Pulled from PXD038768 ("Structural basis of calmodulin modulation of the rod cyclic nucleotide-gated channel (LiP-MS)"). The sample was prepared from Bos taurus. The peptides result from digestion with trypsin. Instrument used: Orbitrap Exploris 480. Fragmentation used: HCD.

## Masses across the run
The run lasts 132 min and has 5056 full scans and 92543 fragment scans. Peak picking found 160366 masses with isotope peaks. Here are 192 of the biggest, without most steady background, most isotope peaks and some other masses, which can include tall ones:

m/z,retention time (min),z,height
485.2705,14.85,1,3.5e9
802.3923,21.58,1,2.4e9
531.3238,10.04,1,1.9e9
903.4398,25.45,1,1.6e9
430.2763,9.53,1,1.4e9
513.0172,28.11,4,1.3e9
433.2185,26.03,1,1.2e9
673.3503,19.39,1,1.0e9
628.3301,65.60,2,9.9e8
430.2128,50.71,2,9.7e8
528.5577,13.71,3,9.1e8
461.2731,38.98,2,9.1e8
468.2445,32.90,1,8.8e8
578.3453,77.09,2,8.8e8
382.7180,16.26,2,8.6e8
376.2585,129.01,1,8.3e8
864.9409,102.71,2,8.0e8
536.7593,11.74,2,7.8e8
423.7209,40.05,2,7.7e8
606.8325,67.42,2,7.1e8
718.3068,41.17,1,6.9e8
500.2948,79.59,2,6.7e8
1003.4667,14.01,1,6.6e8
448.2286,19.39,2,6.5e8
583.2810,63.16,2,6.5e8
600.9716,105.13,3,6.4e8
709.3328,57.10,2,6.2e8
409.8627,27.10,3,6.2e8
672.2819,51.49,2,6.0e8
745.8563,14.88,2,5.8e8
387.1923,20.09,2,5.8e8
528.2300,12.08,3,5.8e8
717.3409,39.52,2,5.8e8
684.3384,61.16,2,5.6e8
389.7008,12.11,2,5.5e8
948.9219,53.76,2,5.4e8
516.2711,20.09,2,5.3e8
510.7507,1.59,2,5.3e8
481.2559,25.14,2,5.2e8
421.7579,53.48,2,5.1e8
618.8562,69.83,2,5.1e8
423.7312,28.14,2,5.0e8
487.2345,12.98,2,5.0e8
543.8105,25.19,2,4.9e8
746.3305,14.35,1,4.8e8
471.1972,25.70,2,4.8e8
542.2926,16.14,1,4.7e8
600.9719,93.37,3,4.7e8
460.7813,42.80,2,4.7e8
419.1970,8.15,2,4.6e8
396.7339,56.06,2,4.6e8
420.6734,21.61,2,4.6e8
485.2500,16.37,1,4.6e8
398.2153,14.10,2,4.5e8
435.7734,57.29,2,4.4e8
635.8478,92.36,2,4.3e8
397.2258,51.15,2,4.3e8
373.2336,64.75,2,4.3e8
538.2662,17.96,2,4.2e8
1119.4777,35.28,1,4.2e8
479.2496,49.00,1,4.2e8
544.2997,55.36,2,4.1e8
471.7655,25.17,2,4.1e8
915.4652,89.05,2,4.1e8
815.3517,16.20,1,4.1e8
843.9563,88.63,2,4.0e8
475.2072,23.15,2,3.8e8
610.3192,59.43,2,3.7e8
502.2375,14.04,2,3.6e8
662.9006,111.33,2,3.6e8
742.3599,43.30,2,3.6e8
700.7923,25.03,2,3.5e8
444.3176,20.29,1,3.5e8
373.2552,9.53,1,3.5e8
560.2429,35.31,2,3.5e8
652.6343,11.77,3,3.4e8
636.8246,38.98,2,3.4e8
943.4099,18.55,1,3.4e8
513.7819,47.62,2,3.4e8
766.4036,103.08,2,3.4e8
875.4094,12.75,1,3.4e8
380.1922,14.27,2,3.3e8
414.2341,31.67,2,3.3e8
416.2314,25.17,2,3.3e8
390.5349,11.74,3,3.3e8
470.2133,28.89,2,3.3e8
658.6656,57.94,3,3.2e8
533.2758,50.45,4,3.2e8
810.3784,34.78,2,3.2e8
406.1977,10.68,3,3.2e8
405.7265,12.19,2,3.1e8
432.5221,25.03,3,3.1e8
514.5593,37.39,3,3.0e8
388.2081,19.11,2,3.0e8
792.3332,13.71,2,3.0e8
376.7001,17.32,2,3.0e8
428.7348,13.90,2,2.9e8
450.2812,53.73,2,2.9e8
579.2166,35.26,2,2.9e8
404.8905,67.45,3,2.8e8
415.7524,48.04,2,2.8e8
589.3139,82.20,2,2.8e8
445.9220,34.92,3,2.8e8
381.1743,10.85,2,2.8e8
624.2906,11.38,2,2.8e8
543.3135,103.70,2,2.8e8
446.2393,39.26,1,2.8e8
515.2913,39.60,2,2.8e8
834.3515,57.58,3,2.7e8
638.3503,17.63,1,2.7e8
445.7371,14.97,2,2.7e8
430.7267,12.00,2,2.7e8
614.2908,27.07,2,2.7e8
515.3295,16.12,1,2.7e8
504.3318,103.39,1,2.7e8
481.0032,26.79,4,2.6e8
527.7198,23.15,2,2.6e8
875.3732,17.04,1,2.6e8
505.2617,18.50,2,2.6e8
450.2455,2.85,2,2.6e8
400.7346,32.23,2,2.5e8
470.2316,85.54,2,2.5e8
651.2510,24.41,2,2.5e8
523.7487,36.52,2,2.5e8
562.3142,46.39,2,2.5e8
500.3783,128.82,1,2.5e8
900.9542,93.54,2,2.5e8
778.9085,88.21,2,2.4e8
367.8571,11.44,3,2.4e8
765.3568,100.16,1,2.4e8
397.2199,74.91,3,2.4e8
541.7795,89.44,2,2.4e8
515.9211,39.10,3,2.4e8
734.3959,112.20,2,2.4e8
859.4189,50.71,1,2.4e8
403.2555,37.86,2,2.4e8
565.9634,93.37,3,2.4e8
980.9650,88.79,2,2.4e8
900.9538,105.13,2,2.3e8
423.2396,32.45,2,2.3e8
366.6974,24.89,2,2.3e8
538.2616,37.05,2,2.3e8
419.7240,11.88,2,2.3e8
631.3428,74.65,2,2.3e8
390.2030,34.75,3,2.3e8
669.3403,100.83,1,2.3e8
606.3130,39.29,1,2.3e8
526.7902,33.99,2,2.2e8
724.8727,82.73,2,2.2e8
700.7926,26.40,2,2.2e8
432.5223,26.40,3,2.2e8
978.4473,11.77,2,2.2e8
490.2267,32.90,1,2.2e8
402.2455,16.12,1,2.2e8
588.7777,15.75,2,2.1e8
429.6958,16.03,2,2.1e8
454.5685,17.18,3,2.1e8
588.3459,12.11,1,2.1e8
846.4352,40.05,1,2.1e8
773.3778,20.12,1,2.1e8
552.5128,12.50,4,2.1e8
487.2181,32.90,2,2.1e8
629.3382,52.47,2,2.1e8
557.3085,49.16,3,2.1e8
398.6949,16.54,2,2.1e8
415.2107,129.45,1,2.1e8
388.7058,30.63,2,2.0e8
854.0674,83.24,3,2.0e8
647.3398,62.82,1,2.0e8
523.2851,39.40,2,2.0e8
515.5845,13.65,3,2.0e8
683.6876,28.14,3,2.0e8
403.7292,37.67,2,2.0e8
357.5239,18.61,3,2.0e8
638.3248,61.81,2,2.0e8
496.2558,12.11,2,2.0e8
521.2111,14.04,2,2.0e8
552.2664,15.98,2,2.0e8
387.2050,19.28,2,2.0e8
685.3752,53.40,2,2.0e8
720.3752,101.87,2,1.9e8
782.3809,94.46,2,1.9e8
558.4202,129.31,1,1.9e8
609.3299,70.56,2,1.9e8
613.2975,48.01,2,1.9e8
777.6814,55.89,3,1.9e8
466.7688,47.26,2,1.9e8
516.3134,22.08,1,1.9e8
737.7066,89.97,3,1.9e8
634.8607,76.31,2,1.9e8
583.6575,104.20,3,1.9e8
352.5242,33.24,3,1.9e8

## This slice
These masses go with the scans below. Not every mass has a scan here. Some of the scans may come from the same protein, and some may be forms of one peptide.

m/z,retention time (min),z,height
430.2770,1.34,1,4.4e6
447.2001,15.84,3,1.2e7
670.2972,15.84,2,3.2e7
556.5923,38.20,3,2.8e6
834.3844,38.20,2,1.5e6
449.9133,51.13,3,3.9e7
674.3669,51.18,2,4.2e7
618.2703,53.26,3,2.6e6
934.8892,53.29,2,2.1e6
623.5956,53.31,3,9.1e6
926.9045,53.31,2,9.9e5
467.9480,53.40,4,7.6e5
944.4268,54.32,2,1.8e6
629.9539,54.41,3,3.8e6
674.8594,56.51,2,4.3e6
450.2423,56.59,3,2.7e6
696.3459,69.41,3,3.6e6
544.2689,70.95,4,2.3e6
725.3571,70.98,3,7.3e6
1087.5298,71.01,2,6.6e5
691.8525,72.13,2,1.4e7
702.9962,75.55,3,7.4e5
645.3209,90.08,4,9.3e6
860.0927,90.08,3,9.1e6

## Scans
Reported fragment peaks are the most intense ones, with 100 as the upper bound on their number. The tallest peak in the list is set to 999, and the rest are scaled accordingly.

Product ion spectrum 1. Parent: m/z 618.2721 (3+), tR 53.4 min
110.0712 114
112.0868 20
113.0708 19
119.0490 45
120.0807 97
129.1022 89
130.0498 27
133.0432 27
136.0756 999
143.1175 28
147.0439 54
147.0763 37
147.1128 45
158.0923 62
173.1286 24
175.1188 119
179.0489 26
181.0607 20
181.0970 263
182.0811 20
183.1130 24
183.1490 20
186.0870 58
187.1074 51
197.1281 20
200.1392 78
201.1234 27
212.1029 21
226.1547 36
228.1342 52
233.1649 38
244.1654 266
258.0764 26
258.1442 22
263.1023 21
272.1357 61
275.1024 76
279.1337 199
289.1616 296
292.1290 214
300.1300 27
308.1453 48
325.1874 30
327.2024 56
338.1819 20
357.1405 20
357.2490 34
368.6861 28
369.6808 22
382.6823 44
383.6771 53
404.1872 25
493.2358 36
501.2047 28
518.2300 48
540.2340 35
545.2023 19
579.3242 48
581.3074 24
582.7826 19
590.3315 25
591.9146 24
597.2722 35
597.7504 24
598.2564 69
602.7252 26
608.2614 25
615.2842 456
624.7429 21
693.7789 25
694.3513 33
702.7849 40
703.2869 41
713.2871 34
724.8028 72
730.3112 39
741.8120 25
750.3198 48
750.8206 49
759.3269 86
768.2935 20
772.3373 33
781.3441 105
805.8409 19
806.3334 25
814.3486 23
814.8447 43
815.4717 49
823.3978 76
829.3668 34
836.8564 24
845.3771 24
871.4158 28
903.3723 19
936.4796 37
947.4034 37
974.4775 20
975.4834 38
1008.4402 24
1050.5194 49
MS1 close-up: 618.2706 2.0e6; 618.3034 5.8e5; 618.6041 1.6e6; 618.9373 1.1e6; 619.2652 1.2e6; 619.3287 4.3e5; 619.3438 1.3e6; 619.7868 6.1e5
Marked peaks: y1 +R at 175.1188, y2 +N at 289.1616, y3 +D at 404.1872, y4 +N at 518.2300, y5 +P at 615.2842, y5++ at 308.1453, y6 +D at 730.3112, y10++ at 624.7429, y12++ +SI at 724.8028, y13++ +L at 781.3441, y14++ +Q at 845.3771, b2 +YQ at 292.1290, y1-NH3 at 158.0923, y2-NH3 at 272.1357, y4-NH3 at 501.2047, y5-H2O at 597.2722, y5-NH3 at 598.2564, y6-NH3 at 713.2871, y13-H2O++ at 772.3373, y14-NH3++ at 836.8564, b2-NH3 at 275.1024, internal LS-CO at 173.1286, internal LS-H2O at 183.1130, internal LS at 201.1234, internal PN at 212.1029, internal SIH at 338.1819, imm(H) at 110.0712, imm(R-NH3) at 112.0868, imm(Y) at 136.0756
Putative IDs:
* YQLSIHETEDPNDNR + a sodium ion in place of a proton (+21.982 Da) (site open)	90%
Source protein: Sodium/potassium-transporting ATPase subunit alpha (ATP1A3, A0A3Q1N346)

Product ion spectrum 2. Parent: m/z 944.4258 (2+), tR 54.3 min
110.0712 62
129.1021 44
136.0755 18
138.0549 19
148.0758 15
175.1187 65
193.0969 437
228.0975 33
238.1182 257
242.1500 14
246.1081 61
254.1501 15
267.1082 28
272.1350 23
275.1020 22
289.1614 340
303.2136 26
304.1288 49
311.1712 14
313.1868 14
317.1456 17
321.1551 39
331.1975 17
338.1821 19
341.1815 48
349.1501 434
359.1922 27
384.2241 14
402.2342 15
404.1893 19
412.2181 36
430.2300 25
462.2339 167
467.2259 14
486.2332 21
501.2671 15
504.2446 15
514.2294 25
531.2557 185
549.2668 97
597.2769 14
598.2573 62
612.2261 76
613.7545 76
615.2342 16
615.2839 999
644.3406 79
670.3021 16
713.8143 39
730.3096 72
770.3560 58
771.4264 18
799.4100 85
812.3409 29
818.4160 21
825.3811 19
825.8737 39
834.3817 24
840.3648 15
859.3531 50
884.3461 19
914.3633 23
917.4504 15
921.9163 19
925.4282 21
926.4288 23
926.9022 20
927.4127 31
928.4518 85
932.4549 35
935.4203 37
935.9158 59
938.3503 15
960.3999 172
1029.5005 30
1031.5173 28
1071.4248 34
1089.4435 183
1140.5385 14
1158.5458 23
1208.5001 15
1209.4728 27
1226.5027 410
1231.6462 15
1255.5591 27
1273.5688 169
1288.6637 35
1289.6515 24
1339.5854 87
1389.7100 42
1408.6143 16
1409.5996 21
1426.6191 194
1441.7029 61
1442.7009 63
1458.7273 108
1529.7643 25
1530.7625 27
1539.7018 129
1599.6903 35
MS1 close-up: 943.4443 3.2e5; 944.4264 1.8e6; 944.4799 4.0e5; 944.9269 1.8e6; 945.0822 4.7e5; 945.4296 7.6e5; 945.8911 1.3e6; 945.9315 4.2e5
Compared with scan 1, this peptide measures about 35.04 Da heavier. Recurring here: that scan's y1, y2, y3, y5 and y6.
Marked peaks: y1 +R at 175.1187, y2 +N at 289.1614, y3 +D at 404.1893, y5 +PN at 615.2839, y6 +D at 730.3096, y7 +E at 859.3531, y8 +T at 960.3999, y9 +E at 1089.4435, y10 +H at 1226.5027, y10++ at 613.7545, y11 +I at 1339.5854, y11++ at 670.3021, y12 +S at 1426.6191, y12++ at 713.8143, y13 +L at 1539.7018, y13++ at 770.3560, y14++ +Q at 834.3817, b2 +(cam)-YQ at 349.1501, b3 +L at 462.2339, b4 +S at 549.2668, b6 +IH at 799.4100, b7 +E at 928.4518, b8 +T at 1029.5005, b9 +E at 1158.5458, b10 +D at 1273.5688, b13 +PND at 1599.6903, y2-NH3 at 272.1350, y5-H2O at 597.2769, y5-NH3 at 598.2573, y9-H2O at 1071.4248, y10-H2O at 1208.5001, y10-NH3 at 1209.4728, y12-H2O at 1408.6143, y12-NH3 at 1409.5996, y14-H2O++ at 825.3811, y14-NH3++ at 825.8737, b4-H2O at 531.2557, b5-H2O at 644.3406, b9-H2O at 1140.5385, b10-H2O at 1255.5591, a1 at 193.0969, a2 at 321.1551, precursor-H2O++ at 935.4203, precursor-NH3++ at 935.9158, internal QL at 242.1500, internal HE at 267.1082, internal SIH at 338.1821, internal SIHE at 467.2259, imm(H) at 110.0712, imm(Y) at 136.0755
Putative IDs:
* (cam)-YQLSIHETEDPNDNR	85%
* something else	15%
Source protein: Sodium/potassium-transporting ATPase subunit alpha (ATP1A3, A0A3Q1N346)

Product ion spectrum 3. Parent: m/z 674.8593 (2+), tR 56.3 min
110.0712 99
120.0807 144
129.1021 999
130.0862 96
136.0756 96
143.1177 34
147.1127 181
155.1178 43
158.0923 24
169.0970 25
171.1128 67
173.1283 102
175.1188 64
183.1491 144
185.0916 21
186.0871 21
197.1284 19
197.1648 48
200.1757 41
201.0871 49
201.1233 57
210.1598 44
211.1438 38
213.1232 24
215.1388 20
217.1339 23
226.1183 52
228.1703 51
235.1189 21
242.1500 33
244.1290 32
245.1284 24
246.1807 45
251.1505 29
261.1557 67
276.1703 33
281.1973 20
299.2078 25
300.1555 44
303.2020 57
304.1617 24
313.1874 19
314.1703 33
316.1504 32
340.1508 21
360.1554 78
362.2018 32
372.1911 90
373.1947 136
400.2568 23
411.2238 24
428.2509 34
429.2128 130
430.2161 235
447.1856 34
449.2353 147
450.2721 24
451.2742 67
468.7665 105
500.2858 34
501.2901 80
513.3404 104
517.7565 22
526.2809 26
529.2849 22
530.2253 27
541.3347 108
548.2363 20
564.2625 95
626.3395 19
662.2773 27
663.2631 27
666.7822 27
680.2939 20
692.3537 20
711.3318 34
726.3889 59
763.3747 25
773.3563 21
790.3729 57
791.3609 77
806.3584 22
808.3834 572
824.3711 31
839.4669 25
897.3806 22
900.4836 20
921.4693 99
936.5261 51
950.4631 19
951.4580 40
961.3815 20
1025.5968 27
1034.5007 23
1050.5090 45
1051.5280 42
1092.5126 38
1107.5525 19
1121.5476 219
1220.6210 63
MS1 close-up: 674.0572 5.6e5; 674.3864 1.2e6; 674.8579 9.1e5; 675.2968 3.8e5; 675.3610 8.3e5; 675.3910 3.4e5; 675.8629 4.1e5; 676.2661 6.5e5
Marked peaks: y1 +K at 147.1127, y2 +N at 261.1557, y3 +T at 362.2018, y4 +S at 449.2353, y5 +N(deam) at 564.2625, y6 +F at 711.3318, y7 +P at 808.3834, y8 +I at 921.4693, y9 +E at 1050.5090, y10 +A at 1121.5476, y11 +V at 1220.6210, b2 +KV at 228.1703, b3 +A at 299.2078, b4 +E at 428.2509, b5 +I at 541.3347, b8 +PFN(deam) at 900.4836, y1-H2O at 129.1021, y1-NH3 at 130.0862, y2-NH3 at 244.1290, y7-H2O at 790.3729, y7-NH3 at 791.3609, b2-H2O at 210.1598, b2-NH3 at 211.1438, b3-H2O at 281.1973, b4-NH3 at 411.2238, a2 at 200.1757, a4 at 400.2568, a5 at 513.3404, internal VAE at 300.1555, internal AEI at 314.1703, internal PFN(deam) at 360.1554, internal PFN(deam)S at 447.1856, internal PFN(deam)ST at 548.2363, internal PFN(deam)STN at 662.2773, imm(F) at 120.0807
Putative IDs:
* KVAEIPFN(deam)STNK	99%
Source protein: Sodium/potassium-transporting ATPase subunit alpha (ATP1A3, A0A3Q1N346)

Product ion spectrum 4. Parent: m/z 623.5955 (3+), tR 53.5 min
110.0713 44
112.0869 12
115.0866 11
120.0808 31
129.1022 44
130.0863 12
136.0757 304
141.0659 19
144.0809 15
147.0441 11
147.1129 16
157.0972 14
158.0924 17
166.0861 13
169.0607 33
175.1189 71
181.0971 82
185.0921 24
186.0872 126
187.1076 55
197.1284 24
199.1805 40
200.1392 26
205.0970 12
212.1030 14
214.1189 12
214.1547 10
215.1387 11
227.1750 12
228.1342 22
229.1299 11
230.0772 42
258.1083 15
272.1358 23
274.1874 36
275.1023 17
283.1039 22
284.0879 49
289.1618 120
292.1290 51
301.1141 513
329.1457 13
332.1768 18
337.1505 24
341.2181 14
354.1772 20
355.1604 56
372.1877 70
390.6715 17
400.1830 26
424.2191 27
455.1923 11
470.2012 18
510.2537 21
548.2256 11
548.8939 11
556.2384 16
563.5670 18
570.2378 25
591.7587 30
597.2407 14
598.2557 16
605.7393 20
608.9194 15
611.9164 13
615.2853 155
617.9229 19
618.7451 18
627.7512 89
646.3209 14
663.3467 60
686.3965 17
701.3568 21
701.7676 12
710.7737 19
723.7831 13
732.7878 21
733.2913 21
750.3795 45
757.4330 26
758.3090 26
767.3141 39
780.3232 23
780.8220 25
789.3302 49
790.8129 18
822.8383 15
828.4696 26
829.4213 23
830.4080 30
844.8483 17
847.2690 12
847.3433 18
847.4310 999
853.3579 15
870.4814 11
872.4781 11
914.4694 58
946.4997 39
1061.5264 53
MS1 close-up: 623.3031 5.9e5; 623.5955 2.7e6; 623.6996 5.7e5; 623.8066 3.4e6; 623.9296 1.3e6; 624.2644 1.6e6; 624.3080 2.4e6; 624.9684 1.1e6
Against scan 2, the neutral mass is about 19.07 Da lighter. The peaks in common include that scan's y1, y2 and y5.
Marked peaks: y1 +R at 175.1189, y2 +N at 289.1618, y5 +PND at 615.2853, y12++ at 732.7878, y13++ +L at 789.3302, y14++ +Q at 853.3579, b2 +YQ at 292.1290, b7++ at 455.1923, b9++ +TE at 570.2378, b10++ +D at 627.7512, b13++ +PND at 790.8129, y1-NH3 at 158.0924, y2-NH3 at 272.1358, y5-NH3 at 598.2557, y12-H2O++ at 723.7831, y13-H2O++ at 780.3232, y13-NH3++ at 780.8220, y14-NH3++ at 844.8483, b2-NH3 at 275.1023, b10-H2O++ at 618.7451, precursor-NH3+++ at 617.9229, imm(H) at 110.0713, imm(R-NH3) at 112.0869, imm(Y) at 136.0757, y12++ isotope at 733.2913
Putative IDs:
* YQLSIHETEDPNDNR with a calcium ion in place of two protons (+37.947 Da); the site is not settled	90%
Source protein: Sodium/potassium-transporting ATPase subunit alpha (ATP1A3, A0A3Q1N346)

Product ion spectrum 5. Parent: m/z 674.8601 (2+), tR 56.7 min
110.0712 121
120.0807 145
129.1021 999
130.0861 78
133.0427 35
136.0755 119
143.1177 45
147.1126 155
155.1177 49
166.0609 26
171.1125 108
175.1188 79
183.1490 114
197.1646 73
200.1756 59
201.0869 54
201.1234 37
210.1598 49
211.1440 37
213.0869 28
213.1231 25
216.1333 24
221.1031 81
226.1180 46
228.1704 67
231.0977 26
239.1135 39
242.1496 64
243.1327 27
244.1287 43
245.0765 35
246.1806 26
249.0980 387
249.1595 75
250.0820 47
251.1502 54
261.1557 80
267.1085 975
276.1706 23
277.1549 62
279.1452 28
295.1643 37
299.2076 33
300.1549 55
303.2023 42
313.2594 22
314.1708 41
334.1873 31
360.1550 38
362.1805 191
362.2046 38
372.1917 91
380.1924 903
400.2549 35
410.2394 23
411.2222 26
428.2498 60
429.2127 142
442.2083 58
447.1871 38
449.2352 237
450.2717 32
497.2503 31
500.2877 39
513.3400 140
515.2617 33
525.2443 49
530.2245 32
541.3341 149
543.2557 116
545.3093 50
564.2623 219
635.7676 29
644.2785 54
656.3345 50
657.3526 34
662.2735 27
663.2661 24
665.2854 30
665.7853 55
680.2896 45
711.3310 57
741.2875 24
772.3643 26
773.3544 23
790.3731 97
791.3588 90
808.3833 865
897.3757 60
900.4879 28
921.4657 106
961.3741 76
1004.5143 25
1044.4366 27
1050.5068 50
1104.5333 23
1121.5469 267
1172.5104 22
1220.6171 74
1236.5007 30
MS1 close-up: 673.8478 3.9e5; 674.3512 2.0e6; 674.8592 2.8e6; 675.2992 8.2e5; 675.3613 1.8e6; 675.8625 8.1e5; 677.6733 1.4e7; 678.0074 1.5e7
The same precursor as scan 3 and at about the same time. Recurring here: that scan's y4, y5, y6, y7, y8, y9, y10 and y11.
Marked peaks: y1 +K at 147.1126, y2 +N at 261.1557, y3 +T at 362.2046, y4 +S at 449.2352, y5 +N(deam) at 564.2623, y6 +F at 711.3310, y7 +P at 808.3833, y8 +I at 921.4657, y9 +E at 1050.5068, y10 +A at 1121.5469, y11 +V at 1220.6171, b2 +KV at 228.1704, b3 +A at 299.2076, b4 +E at 428.2498, b5 +I at 541.3341, b8 +PFN(deam) at 900.4879, y1-H2O at 129.1021, y1-NH3 at 130.0861, y2-NH3 at 244.1287, y7-H2O at 790.3731, y7-NH3 at 791.3588, b2-H2O at 210.1598, b2-NH3 at 211.1440, b4-H2O at 410.2394, b4-NH3 at 411.2222, a2 at 200.1756, a4 at 400.2549, a5 at 513.3400, internal VAE at 300.1549, internal AEI at 314.1708, internal PFN(deam) at 360.1550, internal PFN(deam)S at 447.1871, internal PFN(deam)STN at 662.2735, imm(F) at 120.0807
Putative IDs:
* KVAEIPFN(deam)STNK	99%
Source protein: Sodium/potassium-transporting ATPase subunit alpha (ATP1A3, A0A3Q1N346)

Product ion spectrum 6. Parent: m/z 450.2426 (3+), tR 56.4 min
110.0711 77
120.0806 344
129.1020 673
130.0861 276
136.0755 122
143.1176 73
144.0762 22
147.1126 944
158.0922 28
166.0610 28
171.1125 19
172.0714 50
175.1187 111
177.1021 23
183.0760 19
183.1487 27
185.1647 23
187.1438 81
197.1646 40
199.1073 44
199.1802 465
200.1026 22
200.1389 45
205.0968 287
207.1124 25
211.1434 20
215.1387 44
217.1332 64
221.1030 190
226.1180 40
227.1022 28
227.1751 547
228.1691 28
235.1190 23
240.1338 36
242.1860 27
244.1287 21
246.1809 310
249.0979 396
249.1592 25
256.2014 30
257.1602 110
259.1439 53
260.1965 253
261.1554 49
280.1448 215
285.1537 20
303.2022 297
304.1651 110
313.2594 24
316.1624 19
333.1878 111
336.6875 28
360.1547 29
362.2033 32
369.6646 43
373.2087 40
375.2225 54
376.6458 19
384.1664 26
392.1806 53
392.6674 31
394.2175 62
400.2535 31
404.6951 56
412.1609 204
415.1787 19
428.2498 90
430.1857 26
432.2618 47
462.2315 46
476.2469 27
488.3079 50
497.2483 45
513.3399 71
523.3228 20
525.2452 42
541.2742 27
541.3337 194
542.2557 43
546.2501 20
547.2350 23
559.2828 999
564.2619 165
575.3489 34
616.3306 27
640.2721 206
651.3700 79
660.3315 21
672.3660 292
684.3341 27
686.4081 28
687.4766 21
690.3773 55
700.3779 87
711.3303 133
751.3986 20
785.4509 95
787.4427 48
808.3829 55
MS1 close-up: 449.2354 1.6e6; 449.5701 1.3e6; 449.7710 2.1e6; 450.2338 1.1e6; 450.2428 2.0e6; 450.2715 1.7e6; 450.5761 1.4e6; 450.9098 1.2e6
The same neutral mass as scan 5, in a different charge state and at about the same time. The peaks in common include that scan's b4, b5, y1, y2, y3, y5, y6 and y7.
Marked peaks: y1 +K at 147.1126, y2 +N at 261.1554, y3 +T at 362.2033, y5 +N(deam)S at 564.2619, y6 +F at 711.3303, y7 +P at 808.3829, y7++ at 404.6951, b2 +KV at 228.1691, b4 +AE at 428.2498, b5 +I at 541.3337, b7 +PF at 785.4509, y1-H2O at 129.1020, y1-NH3 at 130.0861, y2-NH3 at 244.1287, y5-H2O at 546.2501, y5-NH3 at 547.2350, b2-NH3 at 211.1434, b5-H2O at 523.3228, a4 at 400.2535, a5 at 513.3399, internal PFN(deam) at 360.1547, imm(F) at 120.0806
Putative IDs:
* KVAEIPFN(deam)STNK	95%
Source protein: Sodium/potassium-transporting ATPase subunit alpha (ATP1A3, A0A3Q1N346)

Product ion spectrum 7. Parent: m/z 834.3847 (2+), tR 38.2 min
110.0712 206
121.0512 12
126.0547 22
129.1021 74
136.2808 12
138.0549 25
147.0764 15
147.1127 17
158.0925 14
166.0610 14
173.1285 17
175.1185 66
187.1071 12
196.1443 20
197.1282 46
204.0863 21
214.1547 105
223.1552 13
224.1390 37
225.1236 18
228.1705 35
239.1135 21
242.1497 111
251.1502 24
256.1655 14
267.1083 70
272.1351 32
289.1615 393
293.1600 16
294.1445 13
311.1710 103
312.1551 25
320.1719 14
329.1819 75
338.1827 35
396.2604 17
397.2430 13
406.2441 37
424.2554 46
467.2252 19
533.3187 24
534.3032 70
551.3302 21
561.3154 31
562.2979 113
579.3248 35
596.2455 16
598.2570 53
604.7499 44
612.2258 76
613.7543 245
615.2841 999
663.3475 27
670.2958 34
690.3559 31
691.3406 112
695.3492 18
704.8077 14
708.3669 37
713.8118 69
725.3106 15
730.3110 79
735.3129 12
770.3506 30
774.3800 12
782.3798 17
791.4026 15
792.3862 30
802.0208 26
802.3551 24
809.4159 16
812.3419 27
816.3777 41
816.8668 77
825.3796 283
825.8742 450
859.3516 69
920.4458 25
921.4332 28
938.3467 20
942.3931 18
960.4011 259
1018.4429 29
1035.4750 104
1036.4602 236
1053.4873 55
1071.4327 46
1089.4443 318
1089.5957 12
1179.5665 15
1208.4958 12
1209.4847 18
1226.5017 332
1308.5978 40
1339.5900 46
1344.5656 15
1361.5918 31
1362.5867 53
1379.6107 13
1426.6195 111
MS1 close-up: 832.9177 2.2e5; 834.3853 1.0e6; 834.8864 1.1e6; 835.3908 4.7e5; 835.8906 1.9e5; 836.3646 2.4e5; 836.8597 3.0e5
Relative to scan 2, the neutral mass is about 220.08 Da lighter. Recurring here: that scan's y9, y10, y10++, y11, y11++, y12, y12++ and y13++. Shifted by that mass: scan 2's b3 to 242.1497 (b2 here), b4 to 329.1819 (b3 here), b6 to 579.3248 (b5 here), b7 to 708.3669 (b6 here), b8 to 809.4159 (b7 here).
Marked peaks: y1 +R at 175.1185, y2 +N at 289.1615, y5 +PND at 615.2841, y6 +D at 730.3110, y7 +E at 859.3516, y8 +T at 960.4011, y9 +E at 1089.4443, y10 +H at 1226.5017, y10++ at 613.7543, y11 +I at 1339.5900, y11++ at 670.2958, y12 +S at 1426.6195, y12++ at 713.8118, y13++ +L at 770.3506, b2 +QL at 242.1497, b3 +S at 329.1819, b5 +IH at 579.3248, b6 +E at 708.3669, b7 +T at 809.4159, b9 +ED at 1053.4873, b12 +PND at 1379.6107, y1-NH3 at 158.0925, y2-NH3 at 272.1351, y5-NH3 at 598.2570, y8-H2O at 942.3931, y9-H2O at 1071.4327, y10-H2O at 1208.4958, y10-NH3 at 1209.4847, y10-H2O++ at 604.7499, y12-H2O++ at 704.8077, b2-H2O at 224.1390, b2-NH3 at 225.1236, b3-H2O at 311.1710, b3-NH3 at 312.1551, b4-H2O at 424.2554, b5-H2O at 561.3154, b5-NH3 at 562.2979, b6-H2O at 690.3559, b6-NH3 at 691.3406, b7-H2O at 791.4026, b7-NH3 at 792.3862, b8-H2O at 920.4458, b8-NH3 at 921.4332, b9-H2O at 1035.4750, b9-NH3 at 1036.4602, b12-H2O at 1361.5918, b12-NH3 at 1362.5867, a2 at 214.1547, a5 at 551.3302, precursor-H2O++ at 825.3796, precursor-NH3++ at 825.8742, internal IH-CO at 223.1552, internal HE-CO at 239.1135, internal IH at 251.1502, internal HE at 267.1083, internal SIH-H2O at 320.1719, internal SIH at 338.1827, internal SIHE at 467.2252, imm(H) at 110.0712
Putative IDs:
* QLSIHETEDPNDNR	99%
Source protein: Sodium/potassium-transporting ATPase subunit alpha (ATP1A3, A0A3Q1N346)

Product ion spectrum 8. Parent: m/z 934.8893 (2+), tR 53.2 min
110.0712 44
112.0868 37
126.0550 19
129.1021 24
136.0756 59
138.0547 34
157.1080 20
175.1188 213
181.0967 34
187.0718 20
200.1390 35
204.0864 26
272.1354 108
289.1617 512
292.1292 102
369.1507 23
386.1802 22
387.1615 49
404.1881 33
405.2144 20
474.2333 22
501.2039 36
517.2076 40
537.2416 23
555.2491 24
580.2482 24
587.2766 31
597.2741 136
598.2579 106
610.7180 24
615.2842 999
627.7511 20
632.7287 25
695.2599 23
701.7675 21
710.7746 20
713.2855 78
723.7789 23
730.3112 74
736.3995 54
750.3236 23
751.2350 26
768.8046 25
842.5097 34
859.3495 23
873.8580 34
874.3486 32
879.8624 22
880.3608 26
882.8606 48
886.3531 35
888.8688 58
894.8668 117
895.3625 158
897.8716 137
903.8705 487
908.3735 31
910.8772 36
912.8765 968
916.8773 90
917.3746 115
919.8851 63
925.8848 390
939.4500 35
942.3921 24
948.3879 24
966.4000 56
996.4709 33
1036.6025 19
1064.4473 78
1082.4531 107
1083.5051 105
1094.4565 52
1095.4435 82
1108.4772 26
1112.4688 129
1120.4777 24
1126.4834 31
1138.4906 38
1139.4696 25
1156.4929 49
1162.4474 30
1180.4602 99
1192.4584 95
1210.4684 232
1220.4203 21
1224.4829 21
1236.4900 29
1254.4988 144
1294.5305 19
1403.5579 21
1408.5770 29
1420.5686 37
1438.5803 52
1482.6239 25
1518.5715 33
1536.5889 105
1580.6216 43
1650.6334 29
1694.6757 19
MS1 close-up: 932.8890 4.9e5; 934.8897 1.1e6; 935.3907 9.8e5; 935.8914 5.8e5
The same neutral mass as scan 4, at another charge and at about the same time. Recurring here: scan 4's b2, b10++, y1, y2 and y5.
Marked peaks: y1 +R at 175.1188, y2 +N at 289.1617, y3 +D at 404.1881, y5 +PN at 615.2842, y6 +D at 730.3112, y7 +E at 859.3495, y10++ +HE(ca)T at 632.7287, b2 +YQ at 292.1292, b3 +L at 405.2144, b9 at 1139.4696, b10 +D at 1254.4988, b10++ at 627.7511, b13 +PND at 1580.6216, y1-H2O at 157.1080, y2-NH3 at 272.1354, y3-H2O at 386.1802, y3-NH3 at 387.1615, y4-NH3 at 501.2039, y5-H2O at 597.2741, y5-NH3 at 598.2579, y6-NH3 at 713.2855, y8-H2O at 942.3921, y12-H2O++ at 723.7789, b4-H2O at 474.2333, b10-H2O at 1236.4900, precursor-H2O++ at 925.8848, imm(H) at 110.0712, imm(R-NH3) at 112.0868, imm(Y) at 136.0756
Putative IDs:
* YQLSIHETEDPNDNR with a calcium ion in place of two protons (+37.947 Da) (unlocalised)	90%
Source protein: Sodium/potassium-transporting ATPase subunit alpha (ATP1A3, A0A3Q1N346)

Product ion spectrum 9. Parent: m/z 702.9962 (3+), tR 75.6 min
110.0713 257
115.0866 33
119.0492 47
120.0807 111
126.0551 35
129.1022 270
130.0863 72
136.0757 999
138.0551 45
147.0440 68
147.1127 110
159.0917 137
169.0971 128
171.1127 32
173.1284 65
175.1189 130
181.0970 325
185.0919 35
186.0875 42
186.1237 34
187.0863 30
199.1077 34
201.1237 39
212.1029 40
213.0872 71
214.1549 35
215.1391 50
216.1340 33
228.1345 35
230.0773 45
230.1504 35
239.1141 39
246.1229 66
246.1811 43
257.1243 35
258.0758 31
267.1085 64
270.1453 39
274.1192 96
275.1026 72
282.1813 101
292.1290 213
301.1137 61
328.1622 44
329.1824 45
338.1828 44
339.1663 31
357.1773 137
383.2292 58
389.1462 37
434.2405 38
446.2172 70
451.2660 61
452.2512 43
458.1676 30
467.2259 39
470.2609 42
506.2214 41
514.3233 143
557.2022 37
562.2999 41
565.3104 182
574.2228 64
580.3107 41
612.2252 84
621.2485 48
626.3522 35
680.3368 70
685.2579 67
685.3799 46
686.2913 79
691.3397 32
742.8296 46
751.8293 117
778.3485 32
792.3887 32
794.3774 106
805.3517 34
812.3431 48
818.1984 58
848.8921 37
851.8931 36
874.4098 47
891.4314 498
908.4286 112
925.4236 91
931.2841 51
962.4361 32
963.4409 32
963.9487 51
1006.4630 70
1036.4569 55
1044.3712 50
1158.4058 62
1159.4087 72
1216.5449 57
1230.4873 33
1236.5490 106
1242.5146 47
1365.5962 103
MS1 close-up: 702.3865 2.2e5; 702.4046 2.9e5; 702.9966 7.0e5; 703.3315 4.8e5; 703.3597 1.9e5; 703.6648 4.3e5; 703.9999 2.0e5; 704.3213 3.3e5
Compared with scan 4, the neutral mass is about 238.20 Da heavier. Shared peaks include scan 4's b2. Shifted by that mass, divided by the ion's charge: scan 4's y12++ to 851.8931 (y14++ here), y13++ to 908.4286 (y15++ here).
Marked peaks: y3 +RYL at 451.2660, y4 +N at 565.3104, y5 +D at 680.3368, y6 +N at 794.3774, y7 +P at 891.4314, y7++ at 446.2172, y8 +D at 1006.4630, y10 +TE at 1236.5490, y11 +E at 1365.5962, y12++ +H at 751.8293, y14++ +SI at 851.8931, y15++ +L at 908.4286, b2 +YQ at 292.1290, b10 at 1216.5449, y3-NH3 at 434.2405, y7-NH3 at 874.4098, y12-H2O++ at 742.8296, y16-NH3++ at 963.9487, b2-H2O at 274.1192, b2-NH3 at 275.1026, internal LS-CO at 173.1284, internal DP-CO at 185.0919, internal LS at 201.1237, internal PN at 212.1029, internal DP at 213.0872, internal ND at 230.0773, internal HE-CO at 239.1141, internal HE at 267.1085, internal QLS at 329.1824, internal SIH at 338.1828, internal SIHE at 467.2259, imm(H) at 110.0713, imm(Y) at 136.0757
Putative IDs:
* YQLSIHETEDPNDNRYL	99%
Source protein: Sodium/potassium-transporting ATPase subunit alpha (ATP1A3, A0A3Q1N346)

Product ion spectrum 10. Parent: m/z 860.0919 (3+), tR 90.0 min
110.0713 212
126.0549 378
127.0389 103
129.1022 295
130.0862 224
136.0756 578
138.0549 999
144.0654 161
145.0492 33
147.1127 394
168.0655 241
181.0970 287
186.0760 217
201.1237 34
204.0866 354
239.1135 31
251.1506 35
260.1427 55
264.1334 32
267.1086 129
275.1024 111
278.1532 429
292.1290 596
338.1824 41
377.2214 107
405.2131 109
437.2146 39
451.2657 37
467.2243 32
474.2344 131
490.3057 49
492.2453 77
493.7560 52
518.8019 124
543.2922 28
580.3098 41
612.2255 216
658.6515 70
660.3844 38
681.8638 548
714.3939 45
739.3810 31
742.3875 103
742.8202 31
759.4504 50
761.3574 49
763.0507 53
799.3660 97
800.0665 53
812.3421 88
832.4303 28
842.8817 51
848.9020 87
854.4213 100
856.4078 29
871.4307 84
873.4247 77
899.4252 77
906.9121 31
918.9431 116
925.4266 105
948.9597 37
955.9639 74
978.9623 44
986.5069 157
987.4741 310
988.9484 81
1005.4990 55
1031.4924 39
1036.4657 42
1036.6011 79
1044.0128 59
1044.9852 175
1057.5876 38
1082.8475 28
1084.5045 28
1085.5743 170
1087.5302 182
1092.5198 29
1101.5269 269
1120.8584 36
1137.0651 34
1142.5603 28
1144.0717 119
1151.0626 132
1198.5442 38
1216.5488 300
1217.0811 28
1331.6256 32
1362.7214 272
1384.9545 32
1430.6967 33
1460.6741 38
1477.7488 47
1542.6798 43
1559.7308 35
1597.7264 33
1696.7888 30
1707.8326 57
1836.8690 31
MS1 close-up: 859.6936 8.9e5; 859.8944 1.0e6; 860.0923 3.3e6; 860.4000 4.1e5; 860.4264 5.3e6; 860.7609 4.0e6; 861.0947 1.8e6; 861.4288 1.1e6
Compared with scan 9, the neutral mass is about 471.29 Da heavier. The peaks in common include scan 9's b2 and b10. Shifted by that mass, divided by the ion's charge: that scan's y4 to 1036.6011 (y8 here), y7 to 1362.7214 (y11 here), y7++ to 681.8638 (y11++ here), y8 to 1477.7488 (y12 here), y10 to 1707.8326 (y14 here).
Marked peaks: y1 +K at 147.1127, y2 +M at 278.1532, y3 +V at 377.2214, y4 +L at 490.3057, y8 at 1036.6011, y8++ at 518.8019, y11 +PND at 1362.7214, y11++ at 681.8638, y12 +D at 1477.7488, y12++ at 739.3810, y14 +TE at 1707.8326, y14++ at 854.4213, y15 +E at 1836.8690, y15++ at 918.9431, y16++ +H at 987.4741, y17++ +I at 1044.0128, y18++ +S at 1087.5302, y19++ +L at 1144.0717, y19+++ at 763.0507, b2 +YQ at 292.1290, b3 +L at 405.2131, b4 +S at 492.2453, b6 +IH at 742.3875, b7 +E at 871.4307, b9 +TE at 1101.5269, b10 +D at 1216.5488, b13 +PND at 1542.6798, b15++ +NR at 906.9121, b17++ +YL at 1044.9852, b19++ +LV at 1151.0626, y1-H2O at 129.1022, y1-NH3 at 130.0862, y2-H2O at 260.1427, y16-NH3++ at 978.9623, b2-NH3 at 275.1024, b4-H2O at 474.2344, b9-NH3 at 1084.5045, b10-H2O at 1198.5442, b17-NH3++ at 1036.4657, b18-H2O++ at 1092.5198, a2 at 264.1334, a6 at 714.3939, internal LS at 201.1237, internal HE-CO at 239.1135, internal IH at 251.1506, internal HE at 267.1086, internal SIH at 338.1824, internal LSIH at 451.2657, internal SIHE at 467.2243, imm(H) at 110.0713, imm(Y) at 136.0756
Putative IDs:
* YQLSIHETEDPNDNRYLLVMK	99%
Source protein: Sodium/potassium-transporting ATPase subunit alpha (ATP1A3, A0A3Q1N346)

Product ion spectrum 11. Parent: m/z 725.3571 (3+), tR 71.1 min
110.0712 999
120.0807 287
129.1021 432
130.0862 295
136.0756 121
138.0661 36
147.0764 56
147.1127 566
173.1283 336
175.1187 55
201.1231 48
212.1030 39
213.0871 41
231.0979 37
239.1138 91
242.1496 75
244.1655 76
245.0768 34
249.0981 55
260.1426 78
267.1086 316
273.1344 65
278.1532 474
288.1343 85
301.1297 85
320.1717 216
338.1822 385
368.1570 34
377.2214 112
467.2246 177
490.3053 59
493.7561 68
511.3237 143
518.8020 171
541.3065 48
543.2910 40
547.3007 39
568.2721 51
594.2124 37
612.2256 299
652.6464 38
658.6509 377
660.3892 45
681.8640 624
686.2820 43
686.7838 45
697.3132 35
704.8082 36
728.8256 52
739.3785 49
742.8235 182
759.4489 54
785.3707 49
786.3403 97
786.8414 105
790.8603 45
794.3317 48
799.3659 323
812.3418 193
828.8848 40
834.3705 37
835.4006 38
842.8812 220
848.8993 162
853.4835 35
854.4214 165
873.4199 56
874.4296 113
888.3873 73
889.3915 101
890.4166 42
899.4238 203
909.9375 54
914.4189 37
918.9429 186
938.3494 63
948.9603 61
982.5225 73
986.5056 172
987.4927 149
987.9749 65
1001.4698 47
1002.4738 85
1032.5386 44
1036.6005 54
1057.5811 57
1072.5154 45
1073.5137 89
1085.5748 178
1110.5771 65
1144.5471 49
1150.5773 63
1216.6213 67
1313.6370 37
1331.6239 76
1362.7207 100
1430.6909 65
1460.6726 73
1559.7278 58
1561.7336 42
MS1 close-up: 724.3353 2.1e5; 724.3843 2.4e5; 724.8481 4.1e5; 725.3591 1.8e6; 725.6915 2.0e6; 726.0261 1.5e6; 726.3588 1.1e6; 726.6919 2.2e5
Relative to scan 10, the neutral mass is about 404.20 Da lighter. Recurring here: scan 10's y4, y8, y8++, y11, y11++, y12++, y14++ and y15++. Shifted by that mass, divided by the ion's charge: scan 10's b6 to 338.1822 (b3 here), b7 to 467.2246 (b4 here), b9 to 697.3132 (b6 here), b10 to 812.3418 (b7 here), b15++ to 704.8082 (b12++ here).
Marked peaks: y1 +K at 147.1127, y2 +M at 278.1532, y3 +V at 377.2214, y4 +L at 490.3053, y8 at 1036.6005, y8++ at 518.8020, y11 +PND at 1362.7207, y11++ at 681.8640, y12++ +D at 739.3785, y14++ +TE at 854.4214, y15++ +E at 918.9429, y16+++ +H at 658.6509, b2 +SI at 201.1231, b3 +H at 338.1822, b4 +E at 467.2246, b5 +T at 568.2721, b6 +E at 697.3132, b7 +D at 812.3418, b12++ at 704.8082, b13++ +Y at 786.3403, b14++ +L at 842.8812, b15++ +L at 899.4238, b16++ +V at 948.9603, y1-H2O at 129.1021, y1-NH3 at 130.0862, y2-H2O at 260.1426, y15-H2O++ at 909.9375, b3-H2O at 320.1717, b7-H2O at 794.3317, b14-NH3++ at 834.3705, b15-H2O++ at 890.4166, a2 at 173.1283, internal PN at 212.1030, internal DP at 213.0871, internal ET at 231.0979, internal HE-CO at 239.1138, internal ED at 245.0768, internal HE-H2O at 249.0981, internal HE at 267.1086, internal HET at 368.1570, internal NRYL at 547.3007, imm(H) at 110.0712, imm(Y) at 136.0756, b13++ isotope at 786.8414
Putative IDs:
* SIHETEDPNDNRYLLVMK	99%
Source protein: Sodium/potassium-transporting ATPase subunit alpha (ATP1A3, A0A3Q1N346)

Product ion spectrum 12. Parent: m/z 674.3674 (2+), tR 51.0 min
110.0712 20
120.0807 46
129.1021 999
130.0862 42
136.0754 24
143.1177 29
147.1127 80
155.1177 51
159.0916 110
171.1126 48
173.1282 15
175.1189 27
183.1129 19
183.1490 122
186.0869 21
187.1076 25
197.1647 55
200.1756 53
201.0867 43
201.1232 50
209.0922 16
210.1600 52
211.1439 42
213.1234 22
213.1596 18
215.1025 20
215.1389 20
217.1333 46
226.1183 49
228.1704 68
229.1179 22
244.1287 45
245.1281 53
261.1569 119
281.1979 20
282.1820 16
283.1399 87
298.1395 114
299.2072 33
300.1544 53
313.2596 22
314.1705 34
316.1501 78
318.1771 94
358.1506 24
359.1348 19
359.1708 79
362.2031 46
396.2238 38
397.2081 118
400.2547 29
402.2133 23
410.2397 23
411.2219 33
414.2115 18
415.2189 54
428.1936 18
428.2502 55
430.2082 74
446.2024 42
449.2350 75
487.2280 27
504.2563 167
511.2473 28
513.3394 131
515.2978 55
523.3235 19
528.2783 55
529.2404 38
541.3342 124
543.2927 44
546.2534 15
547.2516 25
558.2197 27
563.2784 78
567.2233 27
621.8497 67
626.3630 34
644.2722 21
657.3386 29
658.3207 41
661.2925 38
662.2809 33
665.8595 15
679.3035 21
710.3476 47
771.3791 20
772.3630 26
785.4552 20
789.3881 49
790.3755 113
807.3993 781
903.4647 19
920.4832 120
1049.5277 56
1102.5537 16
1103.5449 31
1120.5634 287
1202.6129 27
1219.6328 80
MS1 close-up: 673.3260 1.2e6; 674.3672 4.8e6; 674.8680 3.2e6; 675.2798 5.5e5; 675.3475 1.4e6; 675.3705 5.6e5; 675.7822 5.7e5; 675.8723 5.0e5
Compared with scan 3, the neutral mass is about 0.98 Da lighter. The peaks in common include that scan's b2, b3, b4, b5, y1, y2, y3 and y4. Moved by the same mass: scan 3's y5 to 563.2784, y6 to 710.3476, y7 to 807.3993, y8 to 920.4832, y9 to 1049.5277.
Marked peaks: y1 +K at 147.1127, y2 +N at 261.1569, y3 +T at 362.2031, y4 +S at 449.2350, y5 +N at 563.2784, y6 +F at 710.3476, y7 +P at 807.3993, y8 +I at 920.4832, y9 +E at 1049.5277, y10 +A at 1120.5634, y11 +V at 1219.6328, b2 +KV at 228.1704, b3 +A at 299.2072, b4 +E at 428.2502, b5 +I at 541.3342, b7 +PF at 785.4552, y1-H2O at 129.1021, y1-NH3 at 130.0862, y2-NH3 at 244.1287, y5-NH3 at 546.2534, y7-H2O at 789.3881, y7-NH3 at 790.3755, y8-NH3 at 903.4647, y10-H2O at 1102.5537, y10-NH3 at 1103.5449, y11-NH3 at 1202.6129, b2-H2O at 210.1600, b2-NH3 at 211.1439, b3-H2O at 281.1979, b3-NH3 at 282.1820, b4-H2O at 410.2397, b4-NH3 at 411.2219, b5-H2O at 523.3235, a2 at 200.1756, a4 at 400.2547, a5 at 513.3394, precursor-NH3++ at 665.8595, internal VA-CO at 143.1177, internal VA at 171.1126, internal AE at 201.0867, internal PF-CO at 217.1333, internal PF at 245.1281, internal VAE at 300.1544, internal AEI at 314.1705, internal PFN at 359.1708, internal PFNS at 446.2024, internal PFNST at 547.2516, internal PFNSTN at 661.2925, imm(F) at 120.0807
Putative IDs:
* KVAEIPFNSTNK	99%
Source protein: Sodium/potassium-transporting ATPase subunit alpha (ATP1A3, A0A3Q1N346)

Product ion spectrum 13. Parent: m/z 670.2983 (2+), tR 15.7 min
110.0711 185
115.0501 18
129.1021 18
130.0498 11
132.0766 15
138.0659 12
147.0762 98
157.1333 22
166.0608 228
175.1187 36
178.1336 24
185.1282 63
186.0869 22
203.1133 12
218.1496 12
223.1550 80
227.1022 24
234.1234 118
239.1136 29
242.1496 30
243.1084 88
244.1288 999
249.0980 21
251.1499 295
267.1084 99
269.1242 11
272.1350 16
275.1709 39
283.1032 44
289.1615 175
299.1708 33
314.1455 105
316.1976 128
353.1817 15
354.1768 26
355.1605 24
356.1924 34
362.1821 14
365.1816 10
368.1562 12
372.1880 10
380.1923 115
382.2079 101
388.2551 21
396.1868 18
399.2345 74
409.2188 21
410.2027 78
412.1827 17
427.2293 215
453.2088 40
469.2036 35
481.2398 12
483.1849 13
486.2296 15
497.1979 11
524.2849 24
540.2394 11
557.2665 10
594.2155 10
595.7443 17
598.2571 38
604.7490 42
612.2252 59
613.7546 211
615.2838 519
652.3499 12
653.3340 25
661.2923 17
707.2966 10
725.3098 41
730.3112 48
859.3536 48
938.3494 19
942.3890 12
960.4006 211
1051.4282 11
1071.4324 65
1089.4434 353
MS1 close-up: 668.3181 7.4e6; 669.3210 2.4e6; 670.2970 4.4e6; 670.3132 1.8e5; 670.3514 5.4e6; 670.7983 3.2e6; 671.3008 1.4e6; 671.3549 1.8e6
Relative to scan 7, this peptide measures about 328.17 Da lighter. The peaks in common include scan 7's y1, y2, y5, y6, y7, y8, y9 and y10++. Shifted by that mass: scan 7's b5 to 251.1499 (b2 here), b6 to 380.1923 (b3 here), b7 to 481.2398 (b4 here), b9 to 725.3098 (b6 here), b12 to 1051.4282 (b9 here).
Marked peaks: y1 +R at 175.1187, y2 +N at 289.1615, y5 +PND at 615.2838, y6 +D at 730.3112, y7 +E at 859.3536, y8 +T at 960.4006, y9 +E at 1089.4434, y10++ +H at 613.7546, b2 +IH at 251.1499, b3 +E at 380.1923, b4 +T at 481.2398, b6 +ED at 725.3098, b9 +PND at 1051.4282, y2-NH3 at 272.1350, y5-NH3 at 598.2571, y8-H2O at 942.3890, y9-H2O at 1071.4324, y10-H2O++ at 604.7490, b3-H2O at 362.1821, b6-H2O at 707.2966, a2 at 223.1550, precursor-H2O++ at 661.2923, internal HE-CO at 239.1136, internal HE-H2O at 249.0980, internal HE at 267.1084, internal HET at 368.1562, internal HETE at 497.1979, imm(H) at 110.0711
Putative IDs:
* IHETEDPNDNR	99%
Source protein: Sodium/potassium-transporting ATPase subunit alpha (ATP1A3, A0A3Q1N346)

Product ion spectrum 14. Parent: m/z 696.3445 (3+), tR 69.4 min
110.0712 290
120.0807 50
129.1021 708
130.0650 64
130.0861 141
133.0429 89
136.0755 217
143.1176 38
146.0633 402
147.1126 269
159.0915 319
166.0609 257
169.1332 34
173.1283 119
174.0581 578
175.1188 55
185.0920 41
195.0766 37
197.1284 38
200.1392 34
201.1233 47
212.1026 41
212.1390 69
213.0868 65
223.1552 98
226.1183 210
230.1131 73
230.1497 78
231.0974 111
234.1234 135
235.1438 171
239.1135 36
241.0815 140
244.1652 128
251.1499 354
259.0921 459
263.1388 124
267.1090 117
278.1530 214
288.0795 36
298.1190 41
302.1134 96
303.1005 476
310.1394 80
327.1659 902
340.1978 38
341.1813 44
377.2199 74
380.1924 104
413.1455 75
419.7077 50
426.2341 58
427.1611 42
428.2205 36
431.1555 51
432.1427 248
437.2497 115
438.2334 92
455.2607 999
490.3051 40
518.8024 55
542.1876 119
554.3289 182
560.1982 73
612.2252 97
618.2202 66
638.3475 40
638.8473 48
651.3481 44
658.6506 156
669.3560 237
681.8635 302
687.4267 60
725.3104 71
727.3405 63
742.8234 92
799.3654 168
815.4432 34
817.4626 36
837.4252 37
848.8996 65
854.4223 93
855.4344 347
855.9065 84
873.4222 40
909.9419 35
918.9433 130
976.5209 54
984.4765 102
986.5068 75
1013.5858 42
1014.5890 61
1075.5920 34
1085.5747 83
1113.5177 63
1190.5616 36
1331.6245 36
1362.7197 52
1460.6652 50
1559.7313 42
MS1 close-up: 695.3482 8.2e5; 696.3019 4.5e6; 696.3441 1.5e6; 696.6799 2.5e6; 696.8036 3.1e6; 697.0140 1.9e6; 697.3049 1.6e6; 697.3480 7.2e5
Against scan 11, this peptide measures about 87.04 Da lighter. Shared peaks include that scan's y3, y4, y8++, y11, y11++, y14++, y15++ and y16+++. Moved by the same mass, divided by the ion's charge: that scan's b3 to 251.1499 (b2 here), b4 to 380.1924 (b3 here), b7 to 725.3104 (b6 here), b13++ to 742.8234 (b12++ here), b14++ to 799.3654 (b13++ here).
Marked peaks: y1 +K at 147.1126, y2 +M at 278.1530, y3 +V at 377.2199, y4 +L at 490.3051, y8++ at 518.8024, y11 +PND at 1362.7197, y11++ at 681.8635, y14++ +TED at 854.4223, y15++ +E at 918.9433, y16+++ +H at 658.6506, b2 +IH at 251.1499, b3 +E at 380.1924, b6 +TED at 725.3104, b12++ at 742.8234, b13++ +L at 799.3654, b14++ +L at 855.9065, y1-H2O at 129.1021, y1-NH3 at 130.0861, y15-H2O++ at 909.9419, a2 at 223.1552, imm(H) at 110.0712, imm(Y) at 136.0755
Putative IDs:
* IHETEDPNDNRYLLVMK	99%
Source protein: Sodium/potassium-transporting ATPase subunit alpha (ATP1A3, A0A3Q1N346)

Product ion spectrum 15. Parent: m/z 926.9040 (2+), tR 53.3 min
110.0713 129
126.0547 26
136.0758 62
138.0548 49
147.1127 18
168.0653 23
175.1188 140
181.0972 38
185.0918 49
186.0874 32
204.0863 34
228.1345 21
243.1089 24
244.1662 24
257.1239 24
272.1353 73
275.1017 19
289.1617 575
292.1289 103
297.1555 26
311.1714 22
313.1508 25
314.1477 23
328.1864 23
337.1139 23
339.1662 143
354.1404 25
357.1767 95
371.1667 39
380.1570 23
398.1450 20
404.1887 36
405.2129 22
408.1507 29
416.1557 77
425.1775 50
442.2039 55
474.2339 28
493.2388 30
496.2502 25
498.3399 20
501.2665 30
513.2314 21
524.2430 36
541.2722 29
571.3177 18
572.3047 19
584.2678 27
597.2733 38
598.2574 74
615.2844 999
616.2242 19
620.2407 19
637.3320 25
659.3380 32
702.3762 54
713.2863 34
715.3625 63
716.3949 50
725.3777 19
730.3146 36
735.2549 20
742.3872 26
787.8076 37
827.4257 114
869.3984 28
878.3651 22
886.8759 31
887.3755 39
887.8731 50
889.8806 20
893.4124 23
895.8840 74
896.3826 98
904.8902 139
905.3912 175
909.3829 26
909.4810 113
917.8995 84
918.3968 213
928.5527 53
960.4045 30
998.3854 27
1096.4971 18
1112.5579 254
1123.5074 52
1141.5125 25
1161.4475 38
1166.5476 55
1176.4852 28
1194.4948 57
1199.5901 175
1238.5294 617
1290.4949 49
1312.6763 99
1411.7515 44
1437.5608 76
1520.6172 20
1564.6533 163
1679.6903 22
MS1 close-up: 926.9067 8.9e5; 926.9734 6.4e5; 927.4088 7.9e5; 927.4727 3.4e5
The same neutral mass as scan 1, at another charge and at about the same time. The peaks in common include scan 1's b2, y1, y2, y3, y5 and y6.
Marked peaks: y1 +R at 175.1188, y2 +N at 289.1617, y3 +D at 404.1887, y5 +PN at 615.2844, y6 +D at 730.3146, y8 +TE at 960.4045, b2 +YQ at 292.1289, b3 +L at 405.2129, b6 +SIH at 742.3872, b7 +E(na) at 893.4124, b9 +TE at 1123.5074, b10 +D at 1238.5294, b13 +PND at 1564.6533, y2-NH3 at 272.1353, y5-H2O at 597.2733, y5-NH3 at 598.2574, y6-NH3 at 713.2863, b2-NH3 at 275.1017, b4-H2O at 474.2339, precursor-H2O++ at 917.8995, precursor-NH3++ at 918.3968, imm(H) at 110.0713, imm(Y) at 136.0758
Putative IDs:
* YQLSIHETEDPNDNR and a sodium ion in place of a proton (+21.982 Da), position not fixed by the fragments	90%
Source protein: Sodium/potassium-transporting ATPase subunit alpha (ATP1A3, A0A3Q1N346)

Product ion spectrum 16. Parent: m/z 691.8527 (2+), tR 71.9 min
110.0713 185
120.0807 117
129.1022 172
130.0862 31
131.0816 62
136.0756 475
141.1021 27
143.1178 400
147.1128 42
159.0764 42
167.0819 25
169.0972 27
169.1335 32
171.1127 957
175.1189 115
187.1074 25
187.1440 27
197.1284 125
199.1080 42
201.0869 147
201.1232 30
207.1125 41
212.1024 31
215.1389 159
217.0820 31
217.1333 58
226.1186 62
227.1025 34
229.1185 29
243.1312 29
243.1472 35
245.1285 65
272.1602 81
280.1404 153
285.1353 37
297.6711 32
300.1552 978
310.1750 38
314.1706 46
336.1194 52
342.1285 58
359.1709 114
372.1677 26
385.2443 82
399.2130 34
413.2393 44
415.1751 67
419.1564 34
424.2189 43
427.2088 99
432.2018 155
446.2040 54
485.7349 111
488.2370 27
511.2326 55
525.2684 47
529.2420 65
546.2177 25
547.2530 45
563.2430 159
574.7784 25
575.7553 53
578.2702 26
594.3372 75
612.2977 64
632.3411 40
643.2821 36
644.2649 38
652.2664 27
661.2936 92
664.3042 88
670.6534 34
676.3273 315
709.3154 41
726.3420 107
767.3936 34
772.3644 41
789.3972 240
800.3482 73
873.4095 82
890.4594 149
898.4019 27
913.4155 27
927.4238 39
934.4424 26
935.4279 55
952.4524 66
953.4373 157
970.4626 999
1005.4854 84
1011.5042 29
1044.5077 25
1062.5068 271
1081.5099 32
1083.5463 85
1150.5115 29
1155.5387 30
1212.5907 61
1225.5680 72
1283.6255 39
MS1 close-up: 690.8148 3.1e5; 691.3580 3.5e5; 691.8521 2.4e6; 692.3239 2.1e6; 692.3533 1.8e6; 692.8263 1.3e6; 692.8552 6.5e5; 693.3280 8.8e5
Marked peaks: y2 +KY at 310.1750, y3 +N at 424.2189, y4 +T at 525.2684, y5 +S at 612.2977, y6 +N at 726.3420, y7 +F at 873.4095, y8 +P at 970.4626, y8++ at 485.7349, y9 +I at 1083.5463, y10 +E at 1212.5907, y11 +A at 1283.6255, b2 +VA at 171.1127, b3 +E at 300.1552, b4 +I at 413.2393, y6-NH3 at 709.3154, y8-H2O at 952.4524, y8-NH3 at 953.4373, a2 at 143.1178, a3 at 272.1602, a4 at 385.2443, internal AE at 201.0869, internal PF-CO at 217.1333, internal NK at 243.1472, internal PF at 245.1285, internal AEI at 314.1706, internal PFN at 359.1709, internal PFNS at 446.2040, internal PFNST at 547.2530, internal PFNSTN at 661.2936, imm(F) at 120.0807, imm(Y) at 136.0756
Putative IDs:
* VAEIPFNSTNKY	99%
Source protein: Sodium/potassium-transporting ATPase subunit alpha (ATP1A3, A0A3Q1N346)

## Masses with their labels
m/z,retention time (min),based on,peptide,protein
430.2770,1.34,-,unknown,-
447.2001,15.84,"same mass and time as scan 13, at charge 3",IHETEDPNDNR,ATP1A3
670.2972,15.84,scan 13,IHETEDPNDNR,ATP1A3
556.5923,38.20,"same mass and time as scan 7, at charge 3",QLSIHETEDPNDNR,ATP1A3
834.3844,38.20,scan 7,QLSIHETEDPNDNR,ATP1A3
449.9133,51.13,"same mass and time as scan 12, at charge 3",KVAEIPFNSTNK,ATP1A3
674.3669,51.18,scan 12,KVAEIPFNSTNK,ATP1A3
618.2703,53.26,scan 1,YQLSIHETEDPNDNR + a sodium ion in place of a proton (+21.982 Da) (site open),ATP1A3
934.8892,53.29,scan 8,"YQLSIHETEDPNDNR, carrying a calcium ion in place of two protons (+37.947 Da) at an undetermined site",ATP1A3
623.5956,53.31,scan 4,YQLSIHETEDPNDNR + a calcium ion in place of two protons (+37.947 Da) (site open),ATP1A3
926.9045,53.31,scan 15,"YQLSIHETEDPNDNR and a sodium ion in place of a proton (+21.982 Da), position not fixed by the fragments",ATP1A3
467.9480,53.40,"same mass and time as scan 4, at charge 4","YQLSIHETEDPNDNR plus a calcium ion in place of two protons (+37.947 Da), site not determined",ATP1A3
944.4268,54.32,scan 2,(cam)-YQLSIHETEDPNDNR,ATP1A3
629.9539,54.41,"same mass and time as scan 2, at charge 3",(cam)-YQLSIHETEDPNDNR,ATP1A3
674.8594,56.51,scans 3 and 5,KVAEIPFN(deam)STNK,ATP1A3
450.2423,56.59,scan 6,KVAEIPFN(deam)STNK,ATP1A3
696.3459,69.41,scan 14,IHETEDPNDNRYLLVMK,ATP1A3
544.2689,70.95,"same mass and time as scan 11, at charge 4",SIHETEDPNDNRYLLVMK,ATP1A3
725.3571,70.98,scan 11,SIHETEDPNDNRYLLVMK,ATP1A3
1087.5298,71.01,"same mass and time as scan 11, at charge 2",SIHETEDPNDNRYLLVMK,ATP1A3
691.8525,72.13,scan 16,VAEIPFNSTNKY,ATP1A3
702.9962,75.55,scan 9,YQLSIHETEDPNDNRYL,ATP1A3
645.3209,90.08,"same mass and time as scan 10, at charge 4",YQLSIHETEDPNDNRYLLVMK,ATP1A3
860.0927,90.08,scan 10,YQLSIHETEDPNDNRYLLVMK,ATP1A3

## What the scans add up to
- Scans 1, 2, 3, 4, 5, 6, 7, 8, 9, 10, 11, 12, 13, 14, 15 and 16: 9 peptides of Sodium/potassium-transporting ATPase subunit alpha (ATP1A3, A0A3Q1N346). These scans cover residues 467-499 of its 1014 residues.